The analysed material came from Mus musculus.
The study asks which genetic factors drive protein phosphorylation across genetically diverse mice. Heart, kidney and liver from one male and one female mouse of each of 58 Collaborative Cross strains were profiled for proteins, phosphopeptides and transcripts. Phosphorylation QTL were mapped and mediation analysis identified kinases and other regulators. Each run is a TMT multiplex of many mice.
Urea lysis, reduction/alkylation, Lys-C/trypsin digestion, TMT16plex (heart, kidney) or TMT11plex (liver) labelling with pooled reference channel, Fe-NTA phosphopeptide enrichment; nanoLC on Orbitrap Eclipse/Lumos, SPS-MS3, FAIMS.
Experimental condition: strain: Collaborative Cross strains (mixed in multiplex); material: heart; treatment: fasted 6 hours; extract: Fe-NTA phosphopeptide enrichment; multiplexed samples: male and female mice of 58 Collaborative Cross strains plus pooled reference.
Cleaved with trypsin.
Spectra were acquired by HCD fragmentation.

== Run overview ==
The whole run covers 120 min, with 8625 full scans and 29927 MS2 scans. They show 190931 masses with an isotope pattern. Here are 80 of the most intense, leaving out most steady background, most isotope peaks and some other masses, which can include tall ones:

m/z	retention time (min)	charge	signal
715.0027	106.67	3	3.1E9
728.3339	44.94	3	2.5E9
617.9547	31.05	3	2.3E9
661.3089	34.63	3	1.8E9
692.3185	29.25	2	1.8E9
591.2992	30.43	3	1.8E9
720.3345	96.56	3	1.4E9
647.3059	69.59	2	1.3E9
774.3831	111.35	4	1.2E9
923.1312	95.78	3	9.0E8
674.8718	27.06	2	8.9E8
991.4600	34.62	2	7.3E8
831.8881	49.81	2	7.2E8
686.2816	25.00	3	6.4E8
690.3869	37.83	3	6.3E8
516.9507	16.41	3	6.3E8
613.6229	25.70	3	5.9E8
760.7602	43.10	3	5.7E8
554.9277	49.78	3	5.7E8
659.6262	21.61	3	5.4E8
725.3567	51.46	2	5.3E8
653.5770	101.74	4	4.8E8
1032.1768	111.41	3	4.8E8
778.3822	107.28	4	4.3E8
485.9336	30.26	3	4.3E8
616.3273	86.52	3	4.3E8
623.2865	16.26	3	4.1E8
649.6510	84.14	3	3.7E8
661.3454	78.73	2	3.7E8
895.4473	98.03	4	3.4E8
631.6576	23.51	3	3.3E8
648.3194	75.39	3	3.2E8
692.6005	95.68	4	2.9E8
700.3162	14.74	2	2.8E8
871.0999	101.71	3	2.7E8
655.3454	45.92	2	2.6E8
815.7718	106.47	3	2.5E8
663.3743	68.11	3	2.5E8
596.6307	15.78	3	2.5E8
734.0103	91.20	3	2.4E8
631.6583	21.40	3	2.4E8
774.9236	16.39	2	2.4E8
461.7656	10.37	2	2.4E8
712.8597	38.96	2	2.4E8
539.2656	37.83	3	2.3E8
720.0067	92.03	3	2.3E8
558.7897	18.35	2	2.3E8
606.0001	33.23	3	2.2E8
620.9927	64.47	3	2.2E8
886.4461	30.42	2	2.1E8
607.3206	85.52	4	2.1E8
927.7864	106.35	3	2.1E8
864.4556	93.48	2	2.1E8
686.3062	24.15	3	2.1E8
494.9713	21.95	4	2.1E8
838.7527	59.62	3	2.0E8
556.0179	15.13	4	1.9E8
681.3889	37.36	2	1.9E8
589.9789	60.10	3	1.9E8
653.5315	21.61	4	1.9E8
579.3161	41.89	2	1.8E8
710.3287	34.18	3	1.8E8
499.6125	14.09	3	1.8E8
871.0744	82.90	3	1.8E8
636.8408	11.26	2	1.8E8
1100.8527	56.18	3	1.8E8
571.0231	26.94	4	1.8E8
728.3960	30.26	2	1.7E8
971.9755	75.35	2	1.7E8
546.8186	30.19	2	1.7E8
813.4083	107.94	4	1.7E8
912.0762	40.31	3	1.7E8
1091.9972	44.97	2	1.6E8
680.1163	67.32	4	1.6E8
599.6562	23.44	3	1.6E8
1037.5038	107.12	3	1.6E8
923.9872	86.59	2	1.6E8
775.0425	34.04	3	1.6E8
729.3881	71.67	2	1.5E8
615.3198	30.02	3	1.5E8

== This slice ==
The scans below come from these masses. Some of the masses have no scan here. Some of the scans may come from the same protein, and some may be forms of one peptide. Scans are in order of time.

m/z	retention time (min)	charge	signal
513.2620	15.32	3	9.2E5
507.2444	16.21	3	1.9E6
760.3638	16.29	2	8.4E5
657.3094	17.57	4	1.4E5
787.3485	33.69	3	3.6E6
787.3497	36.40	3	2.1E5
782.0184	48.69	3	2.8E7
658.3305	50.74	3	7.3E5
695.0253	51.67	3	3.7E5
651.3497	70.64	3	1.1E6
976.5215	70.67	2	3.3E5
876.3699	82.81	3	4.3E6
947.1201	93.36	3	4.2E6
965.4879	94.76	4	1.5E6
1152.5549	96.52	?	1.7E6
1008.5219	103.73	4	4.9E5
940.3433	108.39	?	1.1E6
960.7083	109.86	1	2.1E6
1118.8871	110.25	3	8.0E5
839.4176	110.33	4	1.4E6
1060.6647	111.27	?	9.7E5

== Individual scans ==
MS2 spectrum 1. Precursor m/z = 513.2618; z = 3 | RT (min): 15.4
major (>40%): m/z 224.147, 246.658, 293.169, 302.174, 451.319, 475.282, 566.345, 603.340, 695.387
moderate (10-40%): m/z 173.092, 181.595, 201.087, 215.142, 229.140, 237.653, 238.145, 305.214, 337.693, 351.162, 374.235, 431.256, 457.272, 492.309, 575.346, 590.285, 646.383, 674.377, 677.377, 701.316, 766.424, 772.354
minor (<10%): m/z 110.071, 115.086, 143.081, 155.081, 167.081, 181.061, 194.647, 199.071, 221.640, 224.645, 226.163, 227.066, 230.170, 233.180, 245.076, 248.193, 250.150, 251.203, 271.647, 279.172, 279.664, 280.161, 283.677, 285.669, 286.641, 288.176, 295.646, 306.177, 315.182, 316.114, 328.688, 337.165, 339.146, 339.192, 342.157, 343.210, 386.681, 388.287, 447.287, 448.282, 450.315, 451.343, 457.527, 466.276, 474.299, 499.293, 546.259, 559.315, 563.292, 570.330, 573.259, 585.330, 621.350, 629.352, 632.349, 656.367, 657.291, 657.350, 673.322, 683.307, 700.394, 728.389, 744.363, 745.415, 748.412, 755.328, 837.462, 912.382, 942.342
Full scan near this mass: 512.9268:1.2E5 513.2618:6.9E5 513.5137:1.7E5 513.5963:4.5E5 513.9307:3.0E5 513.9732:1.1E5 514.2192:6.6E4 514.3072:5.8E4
Annotation:
- y1 +K[TMTpro], 451.319
- y1^2, 226.163
- y2 +D, 566.345
- y2^2, 283.677
- b2 +[TMTpro]-AA, 447.287
- b3 +Q, 575.346
- y7-NH3^2, 573.259
- intact tag, 305.214
Match: [TMTpro]-AAQDT[Phospho]TDK[TMTpro] (0.70); or [TMTpro]-AAQDTT[Phospho]DK[TMTpro] (0.15)

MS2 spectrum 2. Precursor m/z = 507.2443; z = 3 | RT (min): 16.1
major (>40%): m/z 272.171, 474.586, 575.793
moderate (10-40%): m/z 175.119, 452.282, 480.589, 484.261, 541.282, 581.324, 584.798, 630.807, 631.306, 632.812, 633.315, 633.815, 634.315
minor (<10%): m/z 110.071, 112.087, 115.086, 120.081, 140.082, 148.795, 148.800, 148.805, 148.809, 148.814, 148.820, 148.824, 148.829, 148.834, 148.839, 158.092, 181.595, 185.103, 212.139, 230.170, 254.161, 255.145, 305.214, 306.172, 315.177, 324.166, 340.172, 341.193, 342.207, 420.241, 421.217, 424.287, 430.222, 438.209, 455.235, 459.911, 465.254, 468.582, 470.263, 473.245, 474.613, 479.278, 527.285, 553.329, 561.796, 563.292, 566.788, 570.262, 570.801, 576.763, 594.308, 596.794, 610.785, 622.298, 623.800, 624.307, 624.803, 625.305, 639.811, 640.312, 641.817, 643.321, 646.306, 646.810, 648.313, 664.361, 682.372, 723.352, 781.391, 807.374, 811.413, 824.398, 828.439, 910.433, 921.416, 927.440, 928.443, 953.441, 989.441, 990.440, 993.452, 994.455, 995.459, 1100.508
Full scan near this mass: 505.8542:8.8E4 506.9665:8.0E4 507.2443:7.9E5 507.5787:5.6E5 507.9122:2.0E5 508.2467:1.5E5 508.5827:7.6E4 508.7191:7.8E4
Annotation:
- y1 +R, 175.119
- y2 +P, 272.171
- b1 +[TMTpro]-F, 452.282
- b2 +E, 581.324
- b3 +T, 682.372
- b4 +E, 811.413
- b5^2 +R, 484.261
- b6^2 +N, 541.282
- y1-NH3, 158.092
- y2-H2O, 254.161
- y2-NH3, 255.145
- y3-H3PO4, 341.193
- y4-H3PO4, 455.235
- y5-H3PO4^2, 306.172
- y7-H3PO4^2, 421.217
- b3-H2O, 664.361
- b7-H3PO4^2, 575.793
- a1, 424.287
- a2, 553.329
- parent-H3PO4^3, 474.586
- imm. R-NH3, 112.087
- imm. F, 120.081
- intact tag, 305.214
Match: [TMTpro]-FETERNS[Phospho]PR (0.99)

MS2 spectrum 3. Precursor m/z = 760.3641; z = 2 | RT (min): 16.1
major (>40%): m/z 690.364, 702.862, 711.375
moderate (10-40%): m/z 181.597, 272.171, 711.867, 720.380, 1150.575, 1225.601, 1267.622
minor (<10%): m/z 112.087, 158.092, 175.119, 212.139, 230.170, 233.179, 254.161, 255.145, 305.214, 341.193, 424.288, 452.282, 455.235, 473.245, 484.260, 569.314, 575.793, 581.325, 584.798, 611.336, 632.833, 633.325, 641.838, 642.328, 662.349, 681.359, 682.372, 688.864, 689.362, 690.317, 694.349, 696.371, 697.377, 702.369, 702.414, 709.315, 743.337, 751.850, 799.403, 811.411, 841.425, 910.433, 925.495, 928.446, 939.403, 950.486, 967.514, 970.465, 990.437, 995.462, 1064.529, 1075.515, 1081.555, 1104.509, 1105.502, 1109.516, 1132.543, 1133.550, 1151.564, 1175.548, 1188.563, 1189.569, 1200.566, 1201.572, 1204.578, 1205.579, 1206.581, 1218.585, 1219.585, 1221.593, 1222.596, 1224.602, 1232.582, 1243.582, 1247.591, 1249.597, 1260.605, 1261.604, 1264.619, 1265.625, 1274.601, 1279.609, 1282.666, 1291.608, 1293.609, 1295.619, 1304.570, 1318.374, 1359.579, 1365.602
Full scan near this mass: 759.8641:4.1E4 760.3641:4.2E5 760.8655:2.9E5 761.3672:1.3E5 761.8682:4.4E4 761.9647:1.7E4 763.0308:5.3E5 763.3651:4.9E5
The same neutral mass as scan 2, at another charge and at about the same time. Recurring here: that scan's b1, b2, b3, b4, b5^2, y1 and y2.
Annotation:
- y1 +R, 175.119
- y2 +P, 272.171
- y5 +RNS[Phospho], 709.315
- y7 +TE, 939.403
- b1 +[TMTpro]-F, 452.282
- b2 +E, 581.325
- b3 +T, 682.372
- b4 +E, 811.411
- b5 +R, 967.514
- b5^2, 484.260
- b6 +N, 1081.555
- y1-NH3, 158.092
- y2-H2O, 254.161
- y2-NH3, 255.145
- y3-H3PO4, 341.193
- y4-H3PO4, 455.235
- y5-H3PO4, 611.336
- y7-H3PO4, 841.425
- y8-H3PO4, 970.465
- b5-NH3, 950.486
- b6-NH3, 1064.529
- b7-H3PO4, 1150.575
- b7-H3PO4^2, 575.793
- a1, 424.288
- parent-H3PO4^2, 711.375
- parent-NH3^2, 751.850
- imm. R-NH3, 112.087
- intact tag, 305.214
Match: [TMTpro]-FETERNS[Phospho]PR (0.99)

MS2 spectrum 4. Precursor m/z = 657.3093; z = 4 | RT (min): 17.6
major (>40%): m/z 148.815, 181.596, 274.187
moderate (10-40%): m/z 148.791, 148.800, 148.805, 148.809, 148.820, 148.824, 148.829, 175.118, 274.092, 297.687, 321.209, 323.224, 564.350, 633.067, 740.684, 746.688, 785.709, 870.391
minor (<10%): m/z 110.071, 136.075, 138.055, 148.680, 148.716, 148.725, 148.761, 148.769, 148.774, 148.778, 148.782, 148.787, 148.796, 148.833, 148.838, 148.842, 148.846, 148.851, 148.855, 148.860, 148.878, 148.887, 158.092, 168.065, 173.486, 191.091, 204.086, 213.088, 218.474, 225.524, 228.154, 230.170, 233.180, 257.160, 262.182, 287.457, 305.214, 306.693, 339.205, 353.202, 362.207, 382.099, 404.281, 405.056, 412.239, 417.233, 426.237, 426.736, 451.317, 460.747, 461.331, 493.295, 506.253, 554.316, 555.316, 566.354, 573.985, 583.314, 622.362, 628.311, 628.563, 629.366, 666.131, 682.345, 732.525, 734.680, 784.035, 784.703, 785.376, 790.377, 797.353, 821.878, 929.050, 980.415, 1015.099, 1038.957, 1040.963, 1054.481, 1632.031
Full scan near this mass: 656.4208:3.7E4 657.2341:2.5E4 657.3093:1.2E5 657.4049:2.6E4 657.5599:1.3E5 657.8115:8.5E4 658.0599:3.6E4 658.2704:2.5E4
Annotation: none
Match: none found

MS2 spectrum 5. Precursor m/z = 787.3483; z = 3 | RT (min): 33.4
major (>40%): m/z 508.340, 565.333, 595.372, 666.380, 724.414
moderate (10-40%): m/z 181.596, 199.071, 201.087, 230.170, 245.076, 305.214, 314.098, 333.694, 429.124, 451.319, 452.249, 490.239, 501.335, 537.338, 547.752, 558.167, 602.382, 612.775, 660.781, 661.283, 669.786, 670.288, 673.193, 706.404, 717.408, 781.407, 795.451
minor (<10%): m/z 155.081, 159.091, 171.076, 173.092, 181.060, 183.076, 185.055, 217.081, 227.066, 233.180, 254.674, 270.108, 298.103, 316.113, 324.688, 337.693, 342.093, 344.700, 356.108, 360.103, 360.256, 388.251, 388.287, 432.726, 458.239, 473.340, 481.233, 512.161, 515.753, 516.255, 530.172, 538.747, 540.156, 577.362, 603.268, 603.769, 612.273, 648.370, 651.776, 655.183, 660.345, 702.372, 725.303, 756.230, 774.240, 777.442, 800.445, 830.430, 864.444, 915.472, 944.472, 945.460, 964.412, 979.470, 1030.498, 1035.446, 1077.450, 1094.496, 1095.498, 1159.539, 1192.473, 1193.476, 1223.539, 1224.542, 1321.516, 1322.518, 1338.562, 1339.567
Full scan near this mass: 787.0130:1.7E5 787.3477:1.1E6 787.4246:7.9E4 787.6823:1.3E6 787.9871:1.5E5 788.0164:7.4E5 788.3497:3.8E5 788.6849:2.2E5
Annotation:
- y1 +K[TMTpro], 451.319
- y2 +G, 508.340
- y2^2, 254.674
- y3 +S, 595.372
- y4 +E, 724.414
- y5 +A, 795.451
- b1 +[TMTpro]-M[Oxidation], 452.249
- b2 +I, 565.333
- b3 +T, 666.380
- b4 +D, 781.407
- b6 +T[Phospho]D, 1077.450
- b7 +D, 1192.473
- b8 +E, 1321.516
- y3-H2O, 577.362
- y4-H2O, 706.404
- y5-H2O, 777.442
- b2-CH4SO, 501.335
- b3-CH4SO, 602.382
- b3-H2O, 648.370
- b4-CH4SO, 717.408
- b5-H3PO4, 864.444
- b6-H3PO4, 979.470
- b7-H3PO4, 1094.496
- b8-H3PO4, 1223.539
- b9-H3PO4, 1338.562
- a2, 537.338
- EA-CO internal, 173.092
- EA-H2O internal, 183.076
- TD-H2O internal, 199.071
- EA internal, 201.087
- TD internal, 217.081
- DE-H2O internal, 227.066
- DE internal, 245.076
- DEA-H2O internal, 298.103
- DEA internal, 316.113
- DDE-H2O internal, 342.093
- DDE internal, 360.103
- intact tag, 305.214
- b7-H3PO4 13C, 1095.498
- b8-H3PO4 13C, 1224.542
- b8 13C, 1322.518
- b9-H3PO4 13C, 1339.567
Match: [TMTpro]-M[Oxidation]ITDT[Phospho]DDEDEAESGK[TMTpro] (0.99)

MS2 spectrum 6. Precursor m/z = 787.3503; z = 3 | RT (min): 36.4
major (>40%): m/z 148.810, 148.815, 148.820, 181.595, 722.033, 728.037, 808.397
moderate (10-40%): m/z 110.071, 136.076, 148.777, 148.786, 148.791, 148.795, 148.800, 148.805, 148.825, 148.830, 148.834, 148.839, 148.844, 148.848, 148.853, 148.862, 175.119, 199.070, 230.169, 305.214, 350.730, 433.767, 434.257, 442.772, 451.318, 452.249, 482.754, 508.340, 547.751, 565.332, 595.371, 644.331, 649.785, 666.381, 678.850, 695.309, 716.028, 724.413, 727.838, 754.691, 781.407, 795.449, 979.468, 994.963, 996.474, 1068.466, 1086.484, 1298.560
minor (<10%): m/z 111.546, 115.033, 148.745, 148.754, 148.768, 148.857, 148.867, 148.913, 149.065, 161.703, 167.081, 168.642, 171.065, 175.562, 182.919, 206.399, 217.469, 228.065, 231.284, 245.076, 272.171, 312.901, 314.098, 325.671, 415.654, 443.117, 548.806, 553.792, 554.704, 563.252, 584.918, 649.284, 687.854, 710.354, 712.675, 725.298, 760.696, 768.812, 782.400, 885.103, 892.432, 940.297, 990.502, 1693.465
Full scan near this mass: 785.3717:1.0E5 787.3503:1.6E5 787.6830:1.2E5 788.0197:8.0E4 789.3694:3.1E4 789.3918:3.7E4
The same precursor as scan 5, but 3 min later. The peaks in common include scan 5's b2, b3, b4, y1, y2, y3, y4 and y5.
Annotation:
- y1 +K[TMTpro], 451.318
- y2 +G, 508.340
- y3 +S, 595.371
- y4 +E, 724.413
- y5 +A, 795.449
- b1 +[TMTpro]-M[Oxidation], 452.249
- b2 +I, 565.332
- b3 +T, 666.381
- b4 +D, 781.407
- b6-H3PO4, 979.468
- parent-H3PO4^3, 754.691
- intact tag, 305.214
Match: [TMTpro]-M[Oxidation]ITDT[Phospho]DDEDEAESGK[TMTpro] (0.90)

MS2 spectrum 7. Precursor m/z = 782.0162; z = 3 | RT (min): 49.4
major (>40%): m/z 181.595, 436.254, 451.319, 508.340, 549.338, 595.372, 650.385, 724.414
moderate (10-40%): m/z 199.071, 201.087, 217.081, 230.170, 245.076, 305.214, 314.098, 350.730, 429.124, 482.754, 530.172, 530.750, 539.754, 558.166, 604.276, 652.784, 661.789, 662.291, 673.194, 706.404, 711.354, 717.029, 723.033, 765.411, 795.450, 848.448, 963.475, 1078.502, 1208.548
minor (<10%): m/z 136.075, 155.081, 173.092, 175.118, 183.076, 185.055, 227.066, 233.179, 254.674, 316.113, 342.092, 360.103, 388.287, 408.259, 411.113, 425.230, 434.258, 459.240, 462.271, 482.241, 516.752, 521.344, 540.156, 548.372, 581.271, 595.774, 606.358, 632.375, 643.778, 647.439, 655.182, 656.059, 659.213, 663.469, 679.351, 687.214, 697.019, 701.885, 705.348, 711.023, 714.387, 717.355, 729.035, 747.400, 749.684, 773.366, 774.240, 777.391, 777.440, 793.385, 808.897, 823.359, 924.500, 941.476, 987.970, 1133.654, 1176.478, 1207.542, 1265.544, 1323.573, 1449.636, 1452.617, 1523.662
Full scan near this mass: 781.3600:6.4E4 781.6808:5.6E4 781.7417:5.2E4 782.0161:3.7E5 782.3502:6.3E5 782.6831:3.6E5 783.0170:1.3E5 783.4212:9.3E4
Against scan 5, this peptide measures about 16.00 Da lighter. The peaks in common include scan 5's y1, y2, y2^2, y3, y4 and y5. Moved by the same mass: scan 5's b1 to 436.254, b2 to 549.338, b3 to 650.385, b4 to 765.411, b7 to 1176.478.
Annotation:
- y1 +K[TMTpro], 451.319
- y2 +G, 508.340
- y2^2, 254.674
- y3 +S, 595.372
- y4 +E, 724.414
- y5 +A, 795.450
- y6 +E, 924.500
- b1 +[TMTpro]-M, 436.254
- b2 +I, 549.338
- b3 +T, 650.385
- b4 +D, 765.411
- b7 +T[Phospho]DD, 1176.478
- y4-H2O, 706.404
- y5-H2O, 777.440
- b3-H2O, 632.375
- b4-H2O, 747.400
- b5-H3PO4, 848.448
- b6-H3PO4, 963.475
- b7-H3PO4, 1078.502
- b8-H3PO4, 1207.542
- a1, 408.259
- a2, 521.344
- EA-CO internal, 173.092
- EA-H2O internal, 183.076
- TD-H2O internal, 199.071
- EA internal, 201.087
- TD internal, 217.081
- DE-H2O internal, 227.066
- DE internal, 245.076
- DEA internal, 316.113
- DDE-H2O internal, 342.092
- DDE internal, 360.103
- intact tag, 305.214
Match: [TMTpro]-MITDT[Phospho]DDEDEAESGK[TMTpro] (0.99)

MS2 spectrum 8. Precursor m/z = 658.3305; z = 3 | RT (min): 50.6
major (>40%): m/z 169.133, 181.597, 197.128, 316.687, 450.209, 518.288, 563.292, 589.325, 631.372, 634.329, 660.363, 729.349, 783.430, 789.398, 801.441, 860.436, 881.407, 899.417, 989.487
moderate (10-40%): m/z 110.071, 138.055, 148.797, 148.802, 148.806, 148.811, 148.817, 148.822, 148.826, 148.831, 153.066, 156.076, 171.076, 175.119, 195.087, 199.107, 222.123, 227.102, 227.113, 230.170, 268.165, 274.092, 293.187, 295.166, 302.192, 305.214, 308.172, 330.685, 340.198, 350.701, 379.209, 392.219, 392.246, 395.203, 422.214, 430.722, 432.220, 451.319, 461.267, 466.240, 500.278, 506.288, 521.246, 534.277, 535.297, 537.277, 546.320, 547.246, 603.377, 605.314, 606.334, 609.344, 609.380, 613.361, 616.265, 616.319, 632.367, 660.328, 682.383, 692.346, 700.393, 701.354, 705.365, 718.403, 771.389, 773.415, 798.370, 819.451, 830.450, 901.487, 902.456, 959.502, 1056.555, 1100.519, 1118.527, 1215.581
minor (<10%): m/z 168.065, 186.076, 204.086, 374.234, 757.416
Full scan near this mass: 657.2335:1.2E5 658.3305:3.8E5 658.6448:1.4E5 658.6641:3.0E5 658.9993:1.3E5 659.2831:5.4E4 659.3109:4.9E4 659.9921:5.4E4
Annotation:
- y1 +H, 156.076
- y2 +A, 227.113
- y3 +L, 340.198
- y5 +GH, 534.277
- y6 +A, 605.314
- y7 +S, 692.346
- y8 +P, 789.398
- y8^2, 395.203
- y9 +A, 860.436
- y9^2, 430.722
- y10 +V, 959.502
- y11 +P, 1056.555
- b1 +[TMTpro]-S, 392.246
- b3 +S[Phospho]G, 616.265
- b4 +L, 729.349
- y8-H2O, 771.389
- b2-H3PO4, 461.267
- b3-H3PO4, 518.288
- b4-H3PO4, 631.372
- b5-H3PO4, 718.403
- b5-H2O, 798.370
- b6-H3PO4, 819.451
- b6-H2O, 899.417
- a4, 701.354
- PVA internal, 268.165
- GHL internal, 308.172
- AGHL internal, 379.209
- PSAGH internal, 450.209
- PSAGHL internal, 563.292
- imm. H, 110.071
- intact tag, 305.214
Match: [TMTpro]-SS[Phospho]GLSTPVAPSAGHLAH (0.95)

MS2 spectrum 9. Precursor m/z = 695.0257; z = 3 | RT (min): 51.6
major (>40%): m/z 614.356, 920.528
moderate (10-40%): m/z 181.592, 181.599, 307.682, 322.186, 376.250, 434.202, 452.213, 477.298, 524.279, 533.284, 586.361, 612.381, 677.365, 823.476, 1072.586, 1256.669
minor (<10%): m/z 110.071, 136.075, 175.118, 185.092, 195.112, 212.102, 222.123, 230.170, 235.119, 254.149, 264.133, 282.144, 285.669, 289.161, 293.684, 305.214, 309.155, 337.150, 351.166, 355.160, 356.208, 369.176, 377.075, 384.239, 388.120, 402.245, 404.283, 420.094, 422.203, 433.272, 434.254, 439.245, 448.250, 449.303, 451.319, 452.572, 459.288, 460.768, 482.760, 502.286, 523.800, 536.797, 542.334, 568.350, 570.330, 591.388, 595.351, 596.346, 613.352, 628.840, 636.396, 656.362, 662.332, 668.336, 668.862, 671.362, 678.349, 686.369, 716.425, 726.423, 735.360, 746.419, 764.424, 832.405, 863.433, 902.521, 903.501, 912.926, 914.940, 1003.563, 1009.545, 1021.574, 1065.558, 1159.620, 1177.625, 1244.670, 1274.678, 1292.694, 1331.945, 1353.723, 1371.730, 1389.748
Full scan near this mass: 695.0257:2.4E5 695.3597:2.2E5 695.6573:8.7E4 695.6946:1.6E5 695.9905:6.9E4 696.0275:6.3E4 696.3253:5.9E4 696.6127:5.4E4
Annotation:
- y1 +R, 175.118
- y2 +N, 289.161
- y3 +L, 402.245
- y5 +PL, 612.381
- y6 +N, 726.423
- y7 +P, 823.476
- y8 +P, 920.528
- y8^2, 460.768
- y9 +T, 1021.574
- y13^2, 735.360
- b1 +[TMTpro]-A, 376.250
- b2 +T, 477.298
- b3 +H, 614.356
- b3^2, 307.682
- b4^2 +P, 356.208
- y5-NH3, 595.351
- y8-NH3, 903.501
- y9-H2O, 1003.563
- y9-H2O^2, 502.286
- y11-H3PO4, 1177.625
- y12-H3PO4, 1274.678
- y13-H3PO4, 1371.730
- y13-H3PO4^2, 686.369
- b2-H2O, 459.288
- b3-H2O, 596.346
- b6-H3PO4^2, 439.245
- b7-H3PO4^2, 482.760
- b8-H3PO4, 1065.558
- b8-H3PO4^2, 533.284
- b13-H2O^2, 832.405
- a2, 449.303
- a3, 586.361
- PP internal, 195.112
- PN internal, 212.102
- HP internal, 235.119
- PPN internal, 309.155
- imm. H, 110.071
- intact tag, 305.214
Match: [TMTpro]-ATHPPS[Phospho]STPPNPLLNR (0.40); or [TMTpro]-ATHPPSS[Phospho]TPPNPLLNR (0.35); or [TMTpro]-ATHPPSST[Phospho]PPNPLLNR (0.20)

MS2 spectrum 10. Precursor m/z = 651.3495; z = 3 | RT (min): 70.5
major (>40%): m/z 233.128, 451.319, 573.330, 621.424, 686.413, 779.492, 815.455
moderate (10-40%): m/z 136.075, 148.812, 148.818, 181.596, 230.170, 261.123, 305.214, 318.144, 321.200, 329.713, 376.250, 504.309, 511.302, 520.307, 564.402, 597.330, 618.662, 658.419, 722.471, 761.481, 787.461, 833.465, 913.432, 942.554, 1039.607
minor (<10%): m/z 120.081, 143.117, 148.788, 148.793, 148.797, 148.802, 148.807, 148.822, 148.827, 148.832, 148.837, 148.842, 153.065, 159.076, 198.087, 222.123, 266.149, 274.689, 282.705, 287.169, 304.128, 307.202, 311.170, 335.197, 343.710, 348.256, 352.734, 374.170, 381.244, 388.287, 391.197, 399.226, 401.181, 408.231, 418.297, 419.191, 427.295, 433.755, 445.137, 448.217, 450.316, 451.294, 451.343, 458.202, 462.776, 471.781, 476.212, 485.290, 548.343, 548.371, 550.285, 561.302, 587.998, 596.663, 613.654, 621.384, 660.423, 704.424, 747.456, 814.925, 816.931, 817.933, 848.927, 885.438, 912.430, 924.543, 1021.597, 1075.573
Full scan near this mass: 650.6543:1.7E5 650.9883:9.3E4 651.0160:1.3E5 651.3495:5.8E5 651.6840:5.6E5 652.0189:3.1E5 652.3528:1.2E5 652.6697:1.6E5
Annotation:
- y1 +K[TMTpro], 451.319
- y2 +L, 564.402
- y2^2, 282.705
- y3 +G, 621.424
- y4 +T, 722.471
- y5 +G, 779.492
- y6 +Y, 942.554
- y6^2, 471.781
- y7 +P, 1039.607
- y7^2, 520.307
- b1 +[TMTpro]-A, 376.250
- b2 +Q, 504.309
- b5 +S[Phospho]LE, 913.432
- y4-H2O^2, 352.734
- y5-H2O, 761.481
- y5-H2O^2, 381.244
- y6-H2O, 924.543
- y6-H2O^2, 462.776
- y7-H2O, 1021.597
- y7-H2O^2, 511.302
- b3-H3PO4, 573.330
- b4-H3PO4, 686.413
- b5-H3PO4, 815.455
- b7-H3PO4, 1075.573
- a1, 348.256
- a5, 885.438
- GT internal, 159.076
- PY-CO internal, 233.128
- PY internal, 261.123
- PYG internal, 318.144
- PYGT internal, 419.191
- PYGTG internal, 476.212
- imm. Y, 136.075
- intact tag, 305.214
Match: [TMTpro]-AQS[Phospho]LEPYGTGLK[TMTpro] (0.99)

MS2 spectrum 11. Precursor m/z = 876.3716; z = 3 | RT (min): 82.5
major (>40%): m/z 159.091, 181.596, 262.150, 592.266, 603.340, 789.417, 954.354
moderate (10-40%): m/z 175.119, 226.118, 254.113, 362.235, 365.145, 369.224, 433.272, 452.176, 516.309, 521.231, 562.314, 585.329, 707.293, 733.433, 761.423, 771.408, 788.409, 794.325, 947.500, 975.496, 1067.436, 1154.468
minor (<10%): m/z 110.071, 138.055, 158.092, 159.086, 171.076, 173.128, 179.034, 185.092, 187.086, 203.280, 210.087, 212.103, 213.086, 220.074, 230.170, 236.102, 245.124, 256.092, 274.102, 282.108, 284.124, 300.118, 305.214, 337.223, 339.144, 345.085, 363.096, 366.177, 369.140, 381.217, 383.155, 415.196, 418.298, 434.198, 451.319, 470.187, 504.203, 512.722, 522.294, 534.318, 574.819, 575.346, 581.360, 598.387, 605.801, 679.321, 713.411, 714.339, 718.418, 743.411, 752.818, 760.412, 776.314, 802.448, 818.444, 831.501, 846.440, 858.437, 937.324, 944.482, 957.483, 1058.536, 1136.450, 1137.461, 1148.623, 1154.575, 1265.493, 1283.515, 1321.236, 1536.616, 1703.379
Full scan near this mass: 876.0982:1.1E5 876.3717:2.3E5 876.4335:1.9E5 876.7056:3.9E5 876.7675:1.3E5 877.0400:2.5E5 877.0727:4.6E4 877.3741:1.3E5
Annotation:
- y1 +R, 175.119
- y2 +S, 262.150
- y4 +GD, 434.198
- y5 +S, 521.231
- y6 +A, 592.266
- y7 +D, 707.293
- y8 +S, 794.325
- y9 +C[Carbamidomethyl], 954.354
- y10 +L, 1067.436
- y11 +S, 1154.468
- y12 +E, 1283.515
- b1 +[TMTpro]-G, 362.235
- b3 +PG, 516.309
- b4 +S, 603.340
- b5 +W, 789.417
- b6 +W, 975.496
- y1-NH3, 158.092
- y2-NH3, 245.124
- y5-NH3, 504.203
- y8-H2O, 776.314
- y9-NH3, 937.324
- y11-H2O, 1136.450
- y12-H2O, 1265.493
- b4-H2O, 585.329
- b5-H2O, 771.408
- b6-H2O, 957.483
- b7-H2O, 1058.536
- a4, 575.346
- a5, 761.423
- a6, 947.500
- SDA-H2O internal, 256.092
- SDA internal, 274.102
- C[Carbamidomethyl]SD-H2O internal, 345.085
- C[Carbamidomethyl]SD internal, 363.096
- imm. W, 159.091
- intact tag, 305.214
- y11-H2O 13C, 1137.461
Match: [TMTpro]-GPGSWWTS[Phospho]TESLC[Carbamidomethyl]SDASGDSR (0.50); or [TMTpro]-GPGSWWT[Phospho]STESLC[Carbamidomethyl]SDASGDSR (0.35); or [TMTpro]-GPGSWWTST[Phospho]ESLC[Carbamidomethyl]SDASGDSR (0.10)

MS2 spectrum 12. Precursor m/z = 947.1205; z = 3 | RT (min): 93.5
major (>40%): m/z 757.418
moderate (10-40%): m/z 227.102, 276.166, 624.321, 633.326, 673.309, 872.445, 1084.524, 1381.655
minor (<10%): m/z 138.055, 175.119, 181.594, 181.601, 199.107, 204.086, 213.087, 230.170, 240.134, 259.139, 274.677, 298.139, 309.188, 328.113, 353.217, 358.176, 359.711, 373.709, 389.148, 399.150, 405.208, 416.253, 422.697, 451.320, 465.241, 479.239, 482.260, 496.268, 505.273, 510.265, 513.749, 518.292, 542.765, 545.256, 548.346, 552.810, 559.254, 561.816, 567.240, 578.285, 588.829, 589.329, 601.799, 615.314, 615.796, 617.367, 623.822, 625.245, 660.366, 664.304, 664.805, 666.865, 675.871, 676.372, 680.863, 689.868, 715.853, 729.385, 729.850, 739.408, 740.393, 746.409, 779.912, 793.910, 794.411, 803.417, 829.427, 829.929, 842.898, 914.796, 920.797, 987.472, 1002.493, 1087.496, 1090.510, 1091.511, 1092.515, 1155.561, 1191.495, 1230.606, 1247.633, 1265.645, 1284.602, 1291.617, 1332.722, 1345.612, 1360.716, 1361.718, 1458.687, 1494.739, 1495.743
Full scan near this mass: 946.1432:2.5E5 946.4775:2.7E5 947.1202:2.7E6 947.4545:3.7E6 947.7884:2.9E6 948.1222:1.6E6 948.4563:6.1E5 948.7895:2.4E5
Annotation:
- y1 +R, 175.119
- y2 +T, 276.166
- y3 +E, 405.208
- y4 +L, 518.292
- y5 +A, 589.329
- y6 +A, 660.366
- y7 +P, 757.418
- y8 +D, 872.445
- y9 +D, 987.472
- y10 +P, 1084.524
- y10^2, 542.765
- y11 +A, 1155.561
- y11^2, 578.285
- y12 +E, 1284.602
- y13 +P, 1381.655
- y14 +L, 1494.739
- b2 +[TMTpro]-SR, 548.346
- b2^2, 274.677
- b3^2 +S[Phospho], 358.176
- b4^2 +E, 422.697
- b5^2 +L, 479.239
- b6^2 +C[Carbamidomethyl], 559.254
- b7^2 +L, 615.796
- b8 +D, 1345.612
- b8^2, 673.309
- b9 +L, 1458.687
- b9^2, 729.850
- b11^2 +PE, 842.898
- y2-NH3, 259.139
- y7-H2O, 739.408
- y7-NH3, 740.393
- b3-H3PO4, 617.367
- b3-H3PO4^2, 309.188
- b4-H3PO4, 746.409
- b4-H3PO4^2, 373.709
- b6-H3PO4^2, 510.265
- b8-H3PO4, 1247.633
- b8-H3PO4^2, 624.321
- b8-H2O^2, 664.304
- b9-H3PO4, 1360.716
- b9-H3PO4^2, 680.863
- b10-H3PO4^2, 729.385
- b11-H3PO4^2, 793.910
- b12-H3PO4^2, 829.427
- PE-CO internal, 199.107
- PD internal, 213.087
- PE internal, 227.102
- PAA internal, 240.134
- PEA internal, 298.139
- PDD internal, 328.113
- PAAL internal, 353.217
- C[Carbamidomethyl]LD internal, 389.148
- APDD internal, 399.150
- PAALE internal, 482.260
- PDDPAA internal, 567.240
- PEAPDD internal, 625.245
- b8-H2O^2 13C, 664.805
- b11-H3PO4^2 13C, 794.411
- b12-H3PO4^2 13C, 829.929
- b9-H3PO4 13C, 1361.718
- y14 13C, 1495.743
Match: [TMTpro]-SRS[Phospho]ELC[Carbamidomethyl]LDLPEAPDDPAALETR (0.95)

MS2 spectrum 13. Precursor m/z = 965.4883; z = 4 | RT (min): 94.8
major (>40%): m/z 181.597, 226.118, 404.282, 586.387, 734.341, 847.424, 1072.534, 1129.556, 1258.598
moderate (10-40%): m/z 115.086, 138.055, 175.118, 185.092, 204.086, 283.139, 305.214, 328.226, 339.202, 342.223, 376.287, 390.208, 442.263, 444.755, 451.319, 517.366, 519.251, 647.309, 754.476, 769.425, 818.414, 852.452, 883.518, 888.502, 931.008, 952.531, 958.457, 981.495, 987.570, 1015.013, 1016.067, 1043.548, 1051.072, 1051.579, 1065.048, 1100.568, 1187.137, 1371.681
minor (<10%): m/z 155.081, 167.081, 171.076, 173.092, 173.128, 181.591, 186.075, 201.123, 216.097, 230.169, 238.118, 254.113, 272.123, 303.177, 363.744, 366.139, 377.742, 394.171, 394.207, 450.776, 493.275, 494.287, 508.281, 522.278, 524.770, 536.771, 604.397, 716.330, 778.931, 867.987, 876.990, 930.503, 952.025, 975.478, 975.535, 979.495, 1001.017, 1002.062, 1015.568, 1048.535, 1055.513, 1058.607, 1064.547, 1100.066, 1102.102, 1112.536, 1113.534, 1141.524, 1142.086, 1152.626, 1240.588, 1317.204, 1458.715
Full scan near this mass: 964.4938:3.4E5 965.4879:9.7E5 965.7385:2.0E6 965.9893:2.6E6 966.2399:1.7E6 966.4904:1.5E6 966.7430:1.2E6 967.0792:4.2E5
Annotation:
- y1 +R, 175.118
- y2 +Q, 303.177
- y3 +S, 390.208
- y4 +E, 519.251
- y5 +Q, 647.309
- y6 +S, 734.341
- y7 +L, 847.424
- y8 +Q, 975.478
- y9 +P, 1072.534
- y9^2, 536.771
- y10 +G, 1129.556
- y11 +E, 1258.598
- y12 +L, 1371.681
- y13 +S, 1458.715
- b1 +[TMTpro]-V, 404.282
- b2 +L, 517.366
- b5 +S[Phospho]PA, 852.452
- b6 +E, 981.495
- b7 +C[Carbamidomethyl], 1141.524
- b11^2, 818.414
- b15^2, 979.495
- b16^2 +A, 1015.013
- b17^2 +V, 1064.547
- b18^2 +A, 1100.066
- y6-H2O, 716.330
- y8-NH3, 958.457
- y9-NH3, 1055.513
- y10-NH3, 1112.536
- y11-H2O, 1240.588
- b3-H3PO4, 586.387
- b5-H3PO4, 754.476
- b6-H3PO4, 883.518
- b7-H3PO4, 1043.548
- b11-H3PO4^2, 769.425
- b15-H3PO4^2, 930.503
- b17-H3PO4^2, 1015.568
- b18-H3PO4^2, 1051.072
- b19-NH3^2, 1142.086
- a1, 376.287
- a7, 1113.534
- PG internal, 155.081
- AT internal, 173.092
- SL-CO internal, 173.128
- SL internal, 201.123
- SQ internal, 216.097
- PQ internal, 226.118
- GPQ internal, 283.139
- PQL internal, 339.202
- PPGAA internal, 394.207
- PPGAAV internal, 493.275
- intact tag, 305.214
- b15-H3PO4^2 13C, 931.008
- b17-H3PO4^2 13C, 1016.067
- b18-H3PO4^2 13C, 1051.579
- b17^2 13C, 1065.048
- b18^2 13C, 1100.568
Match: [TMTpro]-VLS[Phospho]PAEC[Carbamidomethyl]PQLRPPGAAVATTSLEGPQLSQESQR (0.99)

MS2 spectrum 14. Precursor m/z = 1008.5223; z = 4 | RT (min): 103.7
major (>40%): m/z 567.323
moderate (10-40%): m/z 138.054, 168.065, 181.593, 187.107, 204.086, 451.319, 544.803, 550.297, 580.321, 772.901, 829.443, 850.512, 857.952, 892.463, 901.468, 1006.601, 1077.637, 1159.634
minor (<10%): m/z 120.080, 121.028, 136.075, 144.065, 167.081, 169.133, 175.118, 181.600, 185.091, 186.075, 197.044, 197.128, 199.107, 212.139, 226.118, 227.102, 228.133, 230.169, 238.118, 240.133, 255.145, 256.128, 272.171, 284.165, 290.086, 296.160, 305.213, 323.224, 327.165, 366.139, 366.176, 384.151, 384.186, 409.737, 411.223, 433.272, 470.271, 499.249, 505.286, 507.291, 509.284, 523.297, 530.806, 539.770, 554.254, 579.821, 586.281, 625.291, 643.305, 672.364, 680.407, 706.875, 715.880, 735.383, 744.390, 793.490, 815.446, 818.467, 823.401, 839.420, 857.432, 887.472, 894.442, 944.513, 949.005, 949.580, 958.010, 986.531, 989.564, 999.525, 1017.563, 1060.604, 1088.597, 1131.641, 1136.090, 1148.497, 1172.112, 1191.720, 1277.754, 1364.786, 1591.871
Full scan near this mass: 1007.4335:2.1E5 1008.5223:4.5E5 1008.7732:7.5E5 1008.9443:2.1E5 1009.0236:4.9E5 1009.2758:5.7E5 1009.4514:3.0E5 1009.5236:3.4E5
Annotation:
- y1 +R, 175.118
- y2 +P, 272.171
- y4 +PT, 470.271
- y5 +P, 567.323
- y5^2, 284.165
- y6 +L, 680.407
- y7 +L, 793.490
- y8 +G, 850.512
- y9 +V, 949.580
- y10 +G, 1006.601
- y11 +A, 1077.637
- y13 +SL, 1277.754
- y14 +S, 1364.786
- b4, 818.467
- b4^2, 409.737
- b6 +QA, 1017.563
- b6^2, 509.284
- b7 +A, 1088.597
- b7^2, 544.803
- b8 +A, 1159.634
- b8^2, 580.321
- b10^2 +PS, 672.364
- b11^2 +S, 715.880
- b12^2 +G, 744.390
- b13^2 +G, 772.901
- b14^2 +L, 829.443
- b15^2 +G, 857.952
- b16^2 +S, 901.468
- b17^2 +L, 958.010
- y2-NH3, 255.145
- y5-NH3, 550.297
- y11-NH3, 1060.604
- y11-NH3^2, 530.806
- y17-H2O, 1591.871
- b11-H2O^2, 706.875
- b12-H2O^2, 735.383
- b16-H2O^2, 892.463
- b17-H2O^2, 949.005
- b18-H3PO4^2, 999.525
- a6, 989.564
- a8, 1131.641
- PS-H2O internal, 167.081
- PS internal, 185.091
- PT internal, 199.107
- GGL internal, 228.133
- APS-H2O internal, 238.118
- AAP internal, 240.133
- APS internal, 256.128
- PPT internal, 296.160
- AAPS internal, 327.165
- PSAAG internal, 384.186
- PSSGGL internal, 499.249
- intact tag, 305.213
Match: [TMTpro]-RLEDQAAAPSSGGLGSLT[Phospho]PSAAGSTSSLAGVGLLPPTPR (0.35); or [TMTpro]-RLEDQAAAPSSGGLGSLTPSAAGS[Phospho]TSSLAGVGLLPPTPR (0.25); or [TMTpro]-RLEDQAAAPSSGGLGS[Phospho]LTPSAAGSTSSLAGVGLLPPTPR (0.15); or [TMTpro]-RLEDQAAAPSSGGLGSLTPSAAGST[Phospho]SSLAGVGLLPPTPR (0.10)

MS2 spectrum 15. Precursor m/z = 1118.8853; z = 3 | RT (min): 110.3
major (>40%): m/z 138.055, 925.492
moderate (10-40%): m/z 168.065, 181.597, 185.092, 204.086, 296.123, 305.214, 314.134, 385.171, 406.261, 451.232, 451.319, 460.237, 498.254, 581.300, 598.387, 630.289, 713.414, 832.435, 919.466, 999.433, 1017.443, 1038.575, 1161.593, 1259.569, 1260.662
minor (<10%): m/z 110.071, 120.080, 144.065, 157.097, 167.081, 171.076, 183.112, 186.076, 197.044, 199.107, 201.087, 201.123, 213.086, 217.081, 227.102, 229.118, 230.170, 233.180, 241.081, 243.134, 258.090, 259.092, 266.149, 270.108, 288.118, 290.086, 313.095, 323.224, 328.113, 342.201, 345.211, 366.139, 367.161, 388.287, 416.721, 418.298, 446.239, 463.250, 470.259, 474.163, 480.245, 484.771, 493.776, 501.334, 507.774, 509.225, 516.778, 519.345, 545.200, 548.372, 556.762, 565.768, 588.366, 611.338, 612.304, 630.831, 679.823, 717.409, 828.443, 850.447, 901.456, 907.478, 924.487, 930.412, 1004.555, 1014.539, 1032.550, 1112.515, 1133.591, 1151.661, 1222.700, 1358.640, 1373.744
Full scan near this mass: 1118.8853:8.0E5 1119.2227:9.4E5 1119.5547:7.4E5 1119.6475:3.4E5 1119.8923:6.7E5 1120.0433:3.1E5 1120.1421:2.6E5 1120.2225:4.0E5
Annotation:
- y1 +K[TMTpro], 451.319
- y2 +F, 598.387
- y3 +D, 713.414
- y4 +D, 828.443
- y5 +P, 925.492
- y5^2, 463.250
- y6 +I, 1038.575
- y7 +L, 1151.661
- y8 +A, 1222.700
- b1 +[TMTpro]-T, 406.261
- b2 +I, 519.345
- b5 +S[Phospho]ED, 930.412
- b6 +S, 1017.443
- b8 +IE, 1259.569
- b9 +V, 1358.640
- y5-H2O, 907.478
- b2-H2O, 501.334
- b3-H3PO4, 588.366
- b4-H3PO4, 717.409
- b5-H3PO4, 832.435
- b6-H3PO4, 919.466
- b6-H2O, 999.433
- b7-H3PO4, 1032.550
- b7-H2O, 1112.515
- b8-H3PO4, 1161.593
- b9-H3PO4, 1260.662
- b10-H3PO4, 1373.744
- PS-CO internal, 157.097
- PS-H2O internal, 167.081
- SI-H2O internal, 183.112
- PS internal, 185.092
- EA internal, 201.087
- SI internal, 201.123
- PD internal, 213.086
- SE internal, 217.081
- EV internal, 229.118
- IE internal, 243.134
- C[Carbamidomethyl]P internal, 258.090
- SEA-H2O internal, 270.108
- SEA internal, 288.118
- PSE-H2O internal, 296.123
- PSE internal, 314.134
- PDD internal, 328.113
- IEV internal, 342.201
- PSEA internal, 385.171
- C[Carbamidomethyl]PSE internal, 474.163
- PSEAL internal, 498.254
- PSEALI internal, 611.338
- imm. F, 120.080
- intact tag, 305.214
Match: [TMTpro]-TIS[Phospho]EDSIEVLSTC[Carbamidomethyl]PSEALIPDDFK[TMTpro] (0.99)

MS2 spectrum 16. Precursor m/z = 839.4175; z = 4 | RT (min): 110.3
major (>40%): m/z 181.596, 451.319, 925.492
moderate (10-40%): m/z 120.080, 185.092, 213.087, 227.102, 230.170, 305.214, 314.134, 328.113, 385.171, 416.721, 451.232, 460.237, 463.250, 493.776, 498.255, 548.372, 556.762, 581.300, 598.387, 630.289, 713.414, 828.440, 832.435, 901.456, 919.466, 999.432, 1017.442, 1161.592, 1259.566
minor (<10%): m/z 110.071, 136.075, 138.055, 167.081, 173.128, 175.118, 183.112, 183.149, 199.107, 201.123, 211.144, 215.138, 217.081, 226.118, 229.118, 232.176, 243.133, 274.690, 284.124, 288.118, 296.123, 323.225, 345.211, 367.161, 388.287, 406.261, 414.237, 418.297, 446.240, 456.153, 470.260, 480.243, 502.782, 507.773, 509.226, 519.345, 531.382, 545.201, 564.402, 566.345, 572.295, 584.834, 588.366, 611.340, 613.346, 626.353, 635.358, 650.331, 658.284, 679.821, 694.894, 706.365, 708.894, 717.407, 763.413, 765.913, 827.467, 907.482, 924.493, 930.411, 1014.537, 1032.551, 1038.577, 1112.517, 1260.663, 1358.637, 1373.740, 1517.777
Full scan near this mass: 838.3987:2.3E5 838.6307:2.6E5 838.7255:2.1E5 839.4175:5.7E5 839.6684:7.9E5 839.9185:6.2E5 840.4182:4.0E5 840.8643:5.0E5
The same neutral mass as scan 15, at another charge and at about the same time. Recurring here: that scan's b9, y1, y2, y3, y4, y5, y5^2 and y6.
Annotation:
- y1 +K[TMTpro], 451.319
- y2 +F, 598.387
- y3 +D, 713.414
- y4 +D, 828.440
- y5 +P, 925.492
- y5^2, 463.250
- y6 +I, 1038.577
- b1 +[TMTpro]-T, 406.261
- b2 +I, 519.345
- b5 +S[Phospho]ED, 930.411
- b6 +S, 1017.442
- b8 +IE, 1259.566
- b9 +V, 1358.637
- y5-H2O, 907.482
- b3-H3PO4, 588.366
- b4-H3PO4, 717.407
- b5-H3PO4, 832.435
- b6-H3PO4, 919.466
- b6-H2O, 999.432
- b7-H3PO4, 1032.551
- b7-H2O, 1112.517
- b8-H3PO4, 1161.592
- b9-H3PO4, 1260.663
- b10-H3PO4, 1373.740
- PS-H2O internal, 167.081
- SI-CO internal, 173.128
- SI-H2O internal, 183.112
- IP-CO internal, 183.149
- PS internal, 185.092
- SI internal, 201.123
- IP internal, 211.144
- PD internal, 213.087
- IE-CO internal, 215.138
- SE internal, 217.081
- EV internal, 229.118
- IE internal, 243.133
- SEA internal, 288.118
- PSE-H2O internal, 296.123
- PSE internal, 314.134
- PDD internal, 328.113
- PSEA internal, 385.171
- PSEAL internal, 498.255
- PSEALI internal, 611.340
- imm. F, 120.080
- intact tag, 305.214
Match: [TMTpro]-TIS[Phospho]EDSIEVLSTC[Carbamidomethyl]PSEALIPDDFK[TMTpro] (0.99)

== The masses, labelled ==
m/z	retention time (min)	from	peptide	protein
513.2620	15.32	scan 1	[TMTpro]-AAQDT[Phospho]TDK[TMTpro] (site uncertain)	Kank2
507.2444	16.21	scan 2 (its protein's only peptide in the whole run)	[TMTpro]-FETERNS[Phospho]PR	Ldb3 (rests on one peptide)
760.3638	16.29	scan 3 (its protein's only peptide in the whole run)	[TMTpro]-FETERNS[Phospho]PR	Ldb3 (rests on one peptide)
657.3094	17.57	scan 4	unknown	-
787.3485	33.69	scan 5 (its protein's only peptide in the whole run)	[TMTpro]-M[Oxidation]ITDT[Phospho]DDEDEAESGK[TMTpro]	Fhod3 (rests on one peptide)
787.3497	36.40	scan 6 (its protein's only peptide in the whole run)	[TMTpro]-M[Oxidation]ITDT[Phospho]DDEDEAESGK[TMTpro]	Fhod3 (rests on one peptide)
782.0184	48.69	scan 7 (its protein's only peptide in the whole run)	[TMTpro]-MITDT[Phospho]DDEDEAESGK[TMTpro]	Fhod3 (rests on one peptide)
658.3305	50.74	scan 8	[TMTpro]-SS[Phospho]GLSTPVAPSAGHLAH	Kank2
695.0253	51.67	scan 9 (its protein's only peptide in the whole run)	[TMTpro]-ATHPPS[Phospho]STPPNPLLNR (site uncertain)	Cacnb1 (rests on one peptide)
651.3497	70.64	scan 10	[TMTpro]-AQS[Phospho]LEPYGTGLK[TMTpro]	Kank2
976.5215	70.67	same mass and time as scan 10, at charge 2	[TMTpro]-AQS[Phospho]LEPYGTGLK[TMTpro]	Kank2
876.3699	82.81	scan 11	[TMTpro]-GPGSWWTS[Phospho]TESLC[Carbamidomethyl]SDASGDSR (site uncertain)	Kank2
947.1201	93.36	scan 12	[TMTpro]-SRS[Phospho]ELC[Carbamidomethyl]LDLPEAPDDPAALETR	Kank2
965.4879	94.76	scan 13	[TMTpro]-VLS[Phospho]PAEC[Carbamidomethyl]PQLRPPGAAVATTSLEGPQLSQESQR	Kank2
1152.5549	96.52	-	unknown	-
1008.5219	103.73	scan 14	[TMTpro]-RLEDQAAAPSSGGLGSLT[Phospho]PSAAGSTSSLAGVGLLPPTPR (site uncertain)	Kank2
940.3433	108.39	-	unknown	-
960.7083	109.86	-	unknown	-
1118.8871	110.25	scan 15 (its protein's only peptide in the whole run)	[TMTpro]-TIS[Phospho]EDSIEVLSTC[Carbamidomethyl]PSEALIPDDFK[TMTpro]	Smcr8 (rests on one peptide)
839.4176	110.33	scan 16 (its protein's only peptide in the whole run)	[TMTpro]-TIS[Phospho]EDSIEVLSTC[Carbamidomethyl]PSEALIPDDFK[TMTpro]	Smcr8 (rests on one peptide)
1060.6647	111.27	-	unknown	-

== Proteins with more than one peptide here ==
- Scans 1, 8, 10, 11, 12, 13 and 14: 7 peptides of KN motif and ankyrin repeat domain-containing protein 2 (Kank2, Q8BX02). These scans cover residues 76-96, 134-189, 246-267, 356-367, 444-451 and 530-562 of its 843 residues.